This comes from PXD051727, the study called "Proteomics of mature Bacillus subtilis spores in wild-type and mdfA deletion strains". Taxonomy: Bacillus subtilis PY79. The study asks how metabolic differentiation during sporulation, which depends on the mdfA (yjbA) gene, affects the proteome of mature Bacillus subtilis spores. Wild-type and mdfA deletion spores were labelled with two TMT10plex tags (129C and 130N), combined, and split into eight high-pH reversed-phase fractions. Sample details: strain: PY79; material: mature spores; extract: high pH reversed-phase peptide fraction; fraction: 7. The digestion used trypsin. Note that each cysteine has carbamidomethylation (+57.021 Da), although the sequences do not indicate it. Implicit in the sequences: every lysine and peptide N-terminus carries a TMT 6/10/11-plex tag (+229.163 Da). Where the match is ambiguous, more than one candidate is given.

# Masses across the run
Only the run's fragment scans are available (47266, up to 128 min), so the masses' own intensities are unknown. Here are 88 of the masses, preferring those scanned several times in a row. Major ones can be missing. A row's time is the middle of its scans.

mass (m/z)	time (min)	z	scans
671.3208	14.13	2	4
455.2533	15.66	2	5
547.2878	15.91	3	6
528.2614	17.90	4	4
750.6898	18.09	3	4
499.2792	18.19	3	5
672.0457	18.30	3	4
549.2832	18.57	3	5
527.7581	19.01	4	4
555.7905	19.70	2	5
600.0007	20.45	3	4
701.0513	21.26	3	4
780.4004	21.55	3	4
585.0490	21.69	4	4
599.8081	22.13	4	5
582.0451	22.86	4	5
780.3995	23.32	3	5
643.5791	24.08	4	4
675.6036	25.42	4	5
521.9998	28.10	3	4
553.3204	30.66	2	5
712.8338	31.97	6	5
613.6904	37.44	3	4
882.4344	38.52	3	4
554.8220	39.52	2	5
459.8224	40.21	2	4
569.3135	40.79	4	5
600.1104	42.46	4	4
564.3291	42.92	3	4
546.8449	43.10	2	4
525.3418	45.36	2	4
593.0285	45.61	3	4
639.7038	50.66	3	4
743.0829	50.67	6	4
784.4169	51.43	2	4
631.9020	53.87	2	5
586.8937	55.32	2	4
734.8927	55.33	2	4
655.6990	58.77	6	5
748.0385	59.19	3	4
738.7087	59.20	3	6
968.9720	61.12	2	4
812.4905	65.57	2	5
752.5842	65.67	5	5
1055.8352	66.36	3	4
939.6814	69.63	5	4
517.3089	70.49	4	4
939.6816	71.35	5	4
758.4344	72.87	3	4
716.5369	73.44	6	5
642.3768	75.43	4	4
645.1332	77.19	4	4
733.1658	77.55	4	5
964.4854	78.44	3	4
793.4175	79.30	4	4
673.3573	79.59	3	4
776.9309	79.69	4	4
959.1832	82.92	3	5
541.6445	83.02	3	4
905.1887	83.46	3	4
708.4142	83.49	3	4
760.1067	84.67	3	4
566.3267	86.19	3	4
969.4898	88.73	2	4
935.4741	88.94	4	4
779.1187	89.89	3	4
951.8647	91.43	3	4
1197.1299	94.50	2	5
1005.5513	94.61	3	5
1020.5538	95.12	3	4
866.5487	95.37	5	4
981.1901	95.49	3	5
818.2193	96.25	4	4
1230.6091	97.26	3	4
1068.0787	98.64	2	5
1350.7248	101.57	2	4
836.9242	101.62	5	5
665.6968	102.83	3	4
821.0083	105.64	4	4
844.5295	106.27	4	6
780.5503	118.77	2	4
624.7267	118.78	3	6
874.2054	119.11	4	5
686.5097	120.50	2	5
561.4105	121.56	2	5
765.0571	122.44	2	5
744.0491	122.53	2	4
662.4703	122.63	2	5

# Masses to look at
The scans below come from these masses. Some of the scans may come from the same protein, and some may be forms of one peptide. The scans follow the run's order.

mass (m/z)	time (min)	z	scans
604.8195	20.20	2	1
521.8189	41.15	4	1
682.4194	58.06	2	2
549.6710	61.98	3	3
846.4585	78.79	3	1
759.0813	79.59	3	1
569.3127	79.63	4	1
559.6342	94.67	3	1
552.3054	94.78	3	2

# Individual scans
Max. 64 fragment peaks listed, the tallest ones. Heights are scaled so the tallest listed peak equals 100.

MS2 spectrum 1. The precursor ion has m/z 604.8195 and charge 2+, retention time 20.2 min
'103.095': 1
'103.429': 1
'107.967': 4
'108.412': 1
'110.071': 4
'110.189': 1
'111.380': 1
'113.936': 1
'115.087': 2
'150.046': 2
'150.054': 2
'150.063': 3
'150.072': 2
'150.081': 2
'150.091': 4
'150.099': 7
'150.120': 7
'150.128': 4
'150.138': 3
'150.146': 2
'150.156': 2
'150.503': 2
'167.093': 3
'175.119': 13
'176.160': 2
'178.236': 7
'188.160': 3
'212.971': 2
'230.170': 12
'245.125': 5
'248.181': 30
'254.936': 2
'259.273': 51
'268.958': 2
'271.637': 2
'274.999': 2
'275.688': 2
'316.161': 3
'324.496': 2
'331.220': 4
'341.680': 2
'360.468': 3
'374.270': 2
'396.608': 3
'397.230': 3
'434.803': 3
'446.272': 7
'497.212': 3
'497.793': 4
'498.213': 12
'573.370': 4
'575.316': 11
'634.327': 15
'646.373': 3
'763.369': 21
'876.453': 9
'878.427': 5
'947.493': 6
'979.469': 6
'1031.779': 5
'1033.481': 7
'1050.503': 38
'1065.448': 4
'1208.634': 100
What it could be:
1. TSTDEIASR (confidence 0.99)
Ion assignments: precursor (1208.634) | b5 (763.369) | b4 (634.327) | y1 (175.119) | intact tag (230.170) | y5 (575.316) | b6 (876.453) | y4 (446.272) | b7 (947.493) | y8 (878.427) | y2-NH3 (245.125) | b1 (331.220) | y3-NH3 (316.161)

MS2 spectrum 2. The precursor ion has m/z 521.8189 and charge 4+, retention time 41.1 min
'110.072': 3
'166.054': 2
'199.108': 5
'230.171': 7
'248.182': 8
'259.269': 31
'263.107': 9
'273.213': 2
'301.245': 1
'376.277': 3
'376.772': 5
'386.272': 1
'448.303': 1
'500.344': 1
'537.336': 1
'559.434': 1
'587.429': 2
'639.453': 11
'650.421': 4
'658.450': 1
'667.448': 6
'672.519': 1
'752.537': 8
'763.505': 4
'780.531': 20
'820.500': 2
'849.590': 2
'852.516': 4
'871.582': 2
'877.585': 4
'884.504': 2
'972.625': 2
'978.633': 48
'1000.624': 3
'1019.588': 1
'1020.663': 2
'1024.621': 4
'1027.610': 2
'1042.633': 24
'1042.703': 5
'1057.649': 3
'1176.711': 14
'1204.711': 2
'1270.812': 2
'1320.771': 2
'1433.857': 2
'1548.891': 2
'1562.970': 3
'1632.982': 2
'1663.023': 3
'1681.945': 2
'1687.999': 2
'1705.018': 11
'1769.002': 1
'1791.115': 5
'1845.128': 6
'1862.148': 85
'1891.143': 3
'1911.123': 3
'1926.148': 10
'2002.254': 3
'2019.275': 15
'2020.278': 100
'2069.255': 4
What it could be:
1. KLGNEGFM(ox)KK (confidence 0.60)
Ion assignments: a7 (1176.711) | intact tag (230.171) | y1 (376.277) | b5 (1000.624) | b6 (1057.649) | y5-CH4SO (1020.663) | a5 (972.625) | y9-CH4SO (1433.857) | y8-CH4SO (1320.771) | b7 (1204.711) | b1 (587.429) | b4 (871.582) | a1 (559.434) | a2 (672.519)

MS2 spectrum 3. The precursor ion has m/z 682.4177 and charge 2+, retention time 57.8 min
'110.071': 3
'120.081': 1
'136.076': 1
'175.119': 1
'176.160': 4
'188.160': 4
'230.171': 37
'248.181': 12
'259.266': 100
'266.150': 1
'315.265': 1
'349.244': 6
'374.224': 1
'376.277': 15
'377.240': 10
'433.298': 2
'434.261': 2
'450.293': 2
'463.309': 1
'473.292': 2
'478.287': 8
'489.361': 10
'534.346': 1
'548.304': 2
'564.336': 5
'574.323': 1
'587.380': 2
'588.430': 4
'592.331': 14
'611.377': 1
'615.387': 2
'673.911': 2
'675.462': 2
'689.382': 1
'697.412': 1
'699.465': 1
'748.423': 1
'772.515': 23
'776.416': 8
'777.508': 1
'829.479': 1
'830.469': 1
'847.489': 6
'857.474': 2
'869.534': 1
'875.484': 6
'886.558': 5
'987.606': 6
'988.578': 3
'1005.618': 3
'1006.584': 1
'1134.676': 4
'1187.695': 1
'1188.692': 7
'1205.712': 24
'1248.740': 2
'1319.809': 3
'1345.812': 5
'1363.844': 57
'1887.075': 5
What it could be:
1. FTNPSVLK (confidence 0.99)
Ion assignments: precursor (1363.844) | intact tag (230.171) | y5 (772.515) | y1 (376.277) | b3 (592.331) | y2 (489.361) | b1 (377.240) | b2 (478.287) | b5 (776.416) | a1 (349.244) | b6 (875.484) | a6 (847.489) | y7 (987.606) | y6 (886.558) | a3 (564.336) | y3 (588.430) | b7 (988.578) | y4 (675.462) | a2 (450.293) | b6-H2O (857.474) | precursor-NH3(2+) (673.911) | b4 (689.382) | Imm-F (120.081) | a5 (748.423) | y6-NH3 (869.534) | b3-H2O (574.323)

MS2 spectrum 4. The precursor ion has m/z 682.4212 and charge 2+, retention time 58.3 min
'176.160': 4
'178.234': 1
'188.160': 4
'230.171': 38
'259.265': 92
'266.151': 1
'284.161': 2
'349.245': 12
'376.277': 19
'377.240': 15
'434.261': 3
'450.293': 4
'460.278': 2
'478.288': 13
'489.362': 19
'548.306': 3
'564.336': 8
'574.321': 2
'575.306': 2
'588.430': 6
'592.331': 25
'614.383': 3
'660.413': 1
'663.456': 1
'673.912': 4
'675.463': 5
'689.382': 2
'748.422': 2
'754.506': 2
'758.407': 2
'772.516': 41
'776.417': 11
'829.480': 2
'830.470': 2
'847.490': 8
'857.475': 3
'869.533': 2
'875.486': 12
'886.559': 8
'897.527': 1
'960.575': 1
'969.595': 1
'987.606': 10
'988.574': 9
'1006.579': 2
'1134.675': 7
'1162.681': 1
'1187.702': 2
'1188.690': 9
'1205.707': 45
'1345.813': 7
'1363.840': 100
The same precursor as scan 3. The peaks in common include that scan's b7, y1, y2, y3, y4, y5, y6 and y7.
What it could be:
1. FTNPSVLK (confidence 0.99)
Ion assignments: precursor (1363.840) | y5 (772.516) | intact tag (230.171) | b3 (592.331) | y1 (376.277) | y2 (489.362) | b1 (377.240) | b2 (478.288) | a1 (349.245) | b6 (875.486) | b5 (776.417) | y7 (987.606) | b7 (988.574) | y6 (886.559) | a3 (564.336) | a6 (847.490) | y3 (588.430) | y4 (675.463) | a2 (450.293) | precursor-NH3(2+) (673.912) | b6-H2O (857.475) | b5-H2O (758.407) | b3-H2O (574.321) | a5 (748.422) | b4 (689.382) | PSV internal (284.161) | y6-NH3 (869.533) | y5-H2O (754.506) | b3-NH3 (575.306) | b2-H2O (460.278) | PSV-H2O internal (266.151) | y7-H2O (969.595) | a7 (960.575)

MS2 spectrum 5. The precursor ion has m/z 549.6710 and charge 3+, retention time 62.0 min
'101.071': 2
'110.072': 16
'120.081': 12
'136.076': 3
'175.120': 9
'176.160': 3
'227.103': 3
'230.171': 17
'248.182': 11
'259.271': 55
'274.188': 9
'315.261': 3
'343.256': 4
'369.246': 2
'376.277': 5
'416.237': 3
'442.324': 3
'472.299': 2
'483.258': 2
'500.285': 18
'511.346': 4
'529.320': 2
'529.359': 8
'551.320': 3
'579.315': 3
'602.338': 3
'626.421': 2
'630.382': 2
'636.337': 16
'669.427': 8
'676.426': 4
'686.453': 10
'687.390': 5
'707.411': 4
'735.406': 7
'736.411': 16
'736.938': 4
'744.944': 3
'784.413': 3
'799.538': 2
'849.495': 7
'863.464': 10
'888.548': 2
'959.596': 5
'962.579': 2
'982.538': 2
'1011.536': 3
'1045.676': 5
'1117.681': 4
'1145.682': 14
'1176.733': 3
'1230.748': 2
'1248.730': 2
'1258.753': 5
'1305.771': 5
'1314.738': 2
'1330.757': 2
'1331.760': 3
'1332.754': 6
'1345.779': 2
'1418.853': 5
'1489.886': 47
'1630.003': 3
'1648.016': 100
What it could be:
1. SVADKWILTR (confidence 0.90)
Ion assignments: intact tag (230.171) | b6 (1145.682) | y1 (175.120) | y6 (1045.676) | b5 (959.596) | b7 (1258.753) | a6 (1117.681) | b4 (602.338)
Likely interfering peptide: WYGVQFHPEVR, charge 3, m/z 549.63; its peaks: y2 (274.188) | y4 (500.285) | b2 (579.315) | b3 (636.337) | b4 (735.406) | y6 (784.413) | b5 (863.464) | y8 (1011.536)

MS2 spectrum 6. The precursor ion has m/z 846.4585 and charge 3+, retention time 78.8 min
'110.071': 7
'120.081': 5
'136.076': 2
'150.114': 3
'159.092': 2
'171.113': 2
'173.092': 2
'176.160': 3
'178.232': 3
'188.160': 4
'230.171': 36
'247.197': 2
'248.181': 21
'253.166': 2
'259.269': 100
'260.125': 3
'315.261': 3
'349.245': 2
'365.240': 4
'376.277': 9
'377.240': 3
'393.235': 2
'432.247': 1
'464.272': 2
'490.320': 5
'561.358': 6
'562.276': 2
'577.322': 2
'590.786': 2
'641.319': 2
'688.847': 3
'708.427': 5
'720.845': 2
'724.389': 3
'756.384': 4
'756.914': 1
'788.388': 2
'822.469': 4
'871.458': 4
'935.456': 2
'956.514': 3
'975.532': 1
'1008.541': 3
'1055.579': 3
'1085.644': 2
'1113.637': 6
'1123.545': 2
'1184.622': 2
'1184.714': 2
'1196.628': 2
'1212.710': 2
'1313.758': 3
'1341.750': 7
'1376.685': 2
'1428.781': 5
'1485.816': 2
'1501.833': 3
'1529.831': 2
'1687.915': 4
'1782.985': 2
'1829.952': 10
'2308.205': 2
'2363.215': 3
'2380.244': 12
What it could be:
1. FSYEKVESTWNFANK (confidence 0.99)
Ion assignments: intact tag (230.171) | b11 (1829.952) | y1 (376.277) | b7 (1341.750) | y3 (561.358) | b5 (1113.637) | y4 (708.427) | y2 (490.320) | Imm-F (120.081) | b8 (1428.781) | b4 (756.384) | y5 (822.469) | y6 (1008.541) | a9 (1501.833) | a7 (1313.758) | b1 (377.240) | b6 (1212.710) | b9 (1529.831) | a6 (1184.714) | y8 (1196.628) | a1 (349.245) | b2 (464.272) | a5 (1085.644) | Imm-Y (136.076) | Imm-W (159.092)

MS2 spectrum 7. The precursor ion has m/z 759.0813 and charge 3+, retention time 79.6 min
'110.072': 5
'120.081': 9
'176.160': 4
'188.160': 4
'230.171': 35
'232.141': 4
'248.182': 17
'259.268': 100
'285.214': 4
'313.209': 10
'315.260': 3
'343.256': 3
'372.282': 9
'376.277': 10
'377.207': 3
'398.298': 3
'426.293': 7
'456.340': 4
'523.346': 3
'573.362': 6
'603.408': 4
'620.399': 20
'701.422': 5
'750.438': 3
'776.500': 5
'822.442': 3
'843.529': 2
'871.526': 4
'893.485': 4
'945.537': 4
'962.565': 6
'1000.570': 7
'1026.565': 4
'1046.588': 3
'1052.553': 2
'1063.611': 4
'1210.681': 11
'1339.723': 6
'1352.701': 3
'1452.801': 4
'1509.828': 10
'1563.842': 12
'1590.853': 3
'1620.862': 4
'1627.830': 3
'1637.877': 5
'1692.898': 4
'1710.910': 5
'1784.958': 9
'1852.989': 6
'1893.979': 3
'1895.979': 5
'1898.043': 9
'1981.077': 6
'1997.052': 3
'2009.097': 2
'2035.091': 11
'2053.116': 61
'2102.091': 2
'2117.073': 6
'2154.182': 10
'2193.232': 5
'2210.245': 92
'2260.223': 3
What it could be:
1. M(ox)IFQGIEFTGERPFK as its M+1 isotope (confidence 0.99)
Ion assignments: intact tag (230.171) | y3 (620.399) | y8 (1210.681) | y1 (376.277) | y11 (1509.828) | Imm-F (120.081) | y13 (1784.958) | y14 (1898.043) | b7-CH4SO (1000.570) | b2-CH4SO (426.293) | b3-CH4SO (573.362) | y9 (1339.723) | y6 (962.565) | b4-CH4SO (701.422) | y4 (776.500) | y12 (1637.877) | y6-NH3 (945.537) | y12-NH3 (1620.862) | y7 (1063.611) | b6-CH4SO (871.526) | y10 (1452.801) | b1 (377.207) | b12-CH4SO (1590.853) | y2 (523.346) | y7-NH3 (1046.588) | b5 (822.442)

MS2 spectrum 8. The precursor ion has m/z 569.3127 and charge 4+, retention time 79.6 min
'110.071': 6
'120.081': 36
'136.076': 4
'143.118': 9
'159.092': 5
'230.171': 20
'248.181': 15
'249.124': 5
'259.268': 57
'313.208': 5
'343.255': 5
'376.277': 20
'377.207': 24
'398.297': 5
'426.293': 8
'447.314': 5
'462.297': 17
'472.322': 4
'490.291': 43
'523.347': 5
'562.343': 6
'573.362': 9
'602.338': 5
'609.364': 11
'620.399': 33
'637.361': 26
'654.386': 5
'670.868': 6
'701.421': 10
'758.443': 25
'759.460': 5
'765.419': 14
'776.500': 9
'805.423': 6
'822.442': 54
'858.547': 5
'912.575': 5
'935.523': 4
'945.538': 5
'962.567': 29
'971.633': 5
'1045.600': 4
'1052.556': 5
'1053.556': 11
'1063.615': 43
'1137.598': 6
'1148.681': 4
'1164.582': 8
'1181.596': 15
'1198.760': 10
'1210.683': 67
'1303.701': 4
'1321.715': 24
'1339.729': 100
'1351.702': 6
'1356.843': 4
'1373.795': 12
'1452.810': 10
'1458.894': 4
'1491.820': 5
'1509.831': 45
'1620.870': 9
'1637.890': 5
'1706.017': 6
What it could be:
1. M(ox)IFQGIEFTGERPFK (confidence 0.99)
Ion assignments: y9 (1339.729) | y8 (1210.683) | b5 (822.442) | y11 (1509.831) | y7 (1063.615) | b2 (490.291) | Imm-F (120.081) | y3 (620.399) | y6 (962.567) | b3 (637.361) | b5-CH4SO (758.443) | y9-H2O (1321.715) | b1 (377.207) | intact tag (230.171) | y1 (376.277) | a2 (462.297) | b4 (765.419) | a3 (609.364) | b4-CH4SO (701.421) | y10 (1452.810) | b3-CH4SO (573.362) | y12-NH3 (1620.870) | y4 (776.500) | b2-CH4SO (426.293) | b10-H2O (1351.702) | y11-H2O (1491.820) | y12 (1637.890) | y2 (523.347) | y6-NH3 (945.538) | FT internal (249.124) | y7-H2O (1045.600) | b6 (935.523)

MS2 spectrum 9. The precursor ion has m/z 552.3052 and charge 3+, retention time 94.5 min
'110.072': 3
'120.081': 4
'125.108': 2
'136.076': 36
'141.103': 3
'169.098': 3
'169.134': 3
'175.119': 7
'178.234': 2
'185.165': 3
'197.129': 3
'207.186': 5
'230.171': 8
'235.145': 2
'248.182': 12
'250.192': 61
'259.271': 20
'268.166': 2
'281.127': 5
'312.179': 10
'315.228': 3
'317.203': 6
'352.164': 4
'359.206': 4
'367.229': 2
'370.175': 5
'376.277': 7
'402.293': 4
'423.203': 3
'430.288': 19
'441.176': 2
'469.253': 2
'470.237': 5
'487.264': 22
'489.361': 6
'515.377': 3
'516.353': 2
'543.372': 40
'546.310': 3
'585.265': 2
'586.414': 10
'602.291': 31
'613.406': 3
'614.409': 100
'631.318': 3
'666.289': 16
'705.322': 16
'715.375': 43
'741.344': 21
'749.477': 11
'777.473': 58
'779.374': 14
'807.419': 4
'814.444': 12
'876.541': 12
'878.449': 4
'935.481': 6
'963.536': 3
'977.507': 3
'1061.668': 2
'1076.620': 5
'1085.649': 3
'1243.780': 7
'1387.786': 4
What it could be:
1. SILAYVLDQTM(ox)R (confidence 0.99)
Ion assignments: b4 (614.409) | b5 (777.473) | y6-CH4SO (715.375) | b3 (543.372) | Imm-Y (136.076) | y5-CH4SO (602.291) | y4-CH4SO (487.264) | b2 (430.288) | y5 (666.289) | y6 (779.374) | y7-CH4SO (814.444) | b6 (876.541) | a5 (749.477) | a4 (586.414) | intact tag (230.171) | y1 (175.119) | b1 (317.203) | y7 (878.449) | a2 (402.293) | y3-CH4SO (359.206) | y3 (423.203) | y8-CH4SO (977.507) | a3 (515.377) | precursor-H2O(3+) (546.310)

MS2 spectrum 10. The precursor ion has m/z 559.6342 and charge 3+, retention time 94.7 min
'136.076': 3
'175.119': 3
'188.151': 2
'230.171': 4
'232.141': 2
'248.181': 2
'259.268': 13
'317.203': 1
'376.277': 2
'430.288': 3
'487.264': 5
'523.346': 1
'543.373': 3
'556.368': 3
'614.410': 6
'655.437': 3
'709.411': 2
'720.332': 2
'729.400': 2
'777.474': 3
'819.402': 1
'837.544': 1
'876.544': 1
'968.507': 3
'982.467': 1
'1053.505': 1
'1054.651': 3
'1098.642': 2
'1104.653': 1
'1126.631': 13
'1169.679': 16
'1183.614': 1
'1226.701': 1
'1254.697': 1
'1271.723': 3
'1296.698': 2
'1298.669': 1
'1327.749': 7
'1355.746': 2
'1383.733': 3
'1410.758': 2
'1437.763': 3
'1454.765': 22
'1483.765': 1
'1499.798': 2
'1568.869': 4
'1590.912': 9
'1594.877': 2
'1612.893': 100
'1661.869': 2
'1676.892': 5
What it could be:
1. SILAYVLDQTM(ox)R and a sodium ion in place of a proton (+21.982 Da), position not fixed by the fragments (confidence 0.40)
Ion assignments: b8 (1126.631) | a10 (1327.749) | b4 (614.410) | precursor (1676.892) | y4-CH4SO (487.264) | intact tag (230.171) | b5 (777.474) | b3 (543.373) | y1 (175.119) | b2 (430.288) | Imm-Y (136.076) | b10 (1355.746) | a8 (1098.642) | y11-CH4SO (1296.698) | b9 (1254.697) | b6 (876.544) | b1 (317.203) | a9 (1226.701) | y10-CH4SO (1183.614)

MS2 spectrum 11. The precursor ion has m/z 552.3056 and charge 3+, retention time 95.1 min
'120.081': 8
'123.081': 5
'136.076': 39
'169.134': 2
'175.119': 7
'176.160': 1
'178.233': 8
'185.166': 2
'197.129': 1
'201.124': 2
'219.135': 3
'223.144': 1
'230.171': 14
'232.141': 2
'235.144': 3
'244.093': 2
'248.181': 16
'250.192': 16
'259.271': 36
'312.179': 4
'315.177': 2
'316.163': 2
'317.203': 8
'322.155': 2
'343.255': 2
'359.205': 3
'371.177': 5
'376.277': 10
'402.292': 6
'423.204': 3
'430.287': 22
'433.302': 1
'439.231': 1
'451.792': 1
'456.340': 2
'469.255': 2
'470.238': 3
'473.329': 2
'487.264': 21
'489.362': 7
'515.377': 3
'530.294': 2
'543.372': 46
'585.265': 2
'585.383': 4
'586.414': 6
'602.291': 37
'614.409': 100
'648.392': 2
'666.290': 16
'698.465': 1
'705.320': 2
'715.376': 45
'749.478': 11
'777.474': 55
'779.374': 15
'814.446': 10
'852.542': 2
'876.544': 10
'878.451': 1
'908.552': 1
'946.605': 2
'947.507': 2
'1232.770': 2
The same precursor as scan 9. Shared peaks include scan 9's b4, b5, b6, y1, y3, y5, y6 and y7.
What it could be:
1. SILAYVLDQTM(ox)R (confidence 0.99)
Ion assignments: b4 (614.409) | b5 (777.474) | b3 (543.372) | y6-CH4SO (715.376) | Imm-Y (136.076) | y5-CH4SO (602.291) | b2 (430.287) | y4-CH4SO (487.264) | y5 (666.290) | y6 (779.374) | intact tag (230.171) | a5 (749.478) | y7-CH4SO (814.446) | b6 (876.544) | b1 (317.203) | y1 (175.119) | a4 (586.414) | a2 (402.292) | y3 (423.204) | a3 (515.377) | y3-CH4SO (359.205) | DQ internal (244.093) | y2 (322.155) | y7 (878.451)

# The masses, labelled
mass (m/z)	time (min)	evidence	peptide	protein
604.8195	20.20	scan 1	TSTDEIASR	valS
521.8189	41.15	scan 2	KLGNEGFM(ox)KK (uncertain)	valS, if the peptide is right
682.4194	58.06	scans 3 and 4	FTNPSVLK	valS
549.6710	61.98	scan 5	SVADKWILTR	valS
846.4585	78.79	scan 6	FSYEKVESTWNFANK	valS
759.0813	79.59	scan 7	M(ox)IFQGIEFTGERPFK as its M+1 isotope	valS
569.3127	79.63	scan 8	M(ox)IFQGIEFTGERPFK	valS
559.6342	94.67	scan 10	SILAYVLDQTM(ox)R with a sodium ion in place of a proton (+21.982 Da) (unlocalised) (only a guess)	valS, if the peptide is right
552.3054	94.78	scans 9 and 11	SILAYVLDQTM(ox)R	valS

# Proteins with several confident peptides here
- Scans 1, 3, 4, 5, 6, 7, 8, 9 and 11: 6 peptides of Valine--tRNA ligase (valS, Q05873). These scans cover residues 496-510, 564-578, 605-614, 671-682, 758-766 and 777-784 of its 880 residues. Scans 2 and 10 may belong here too.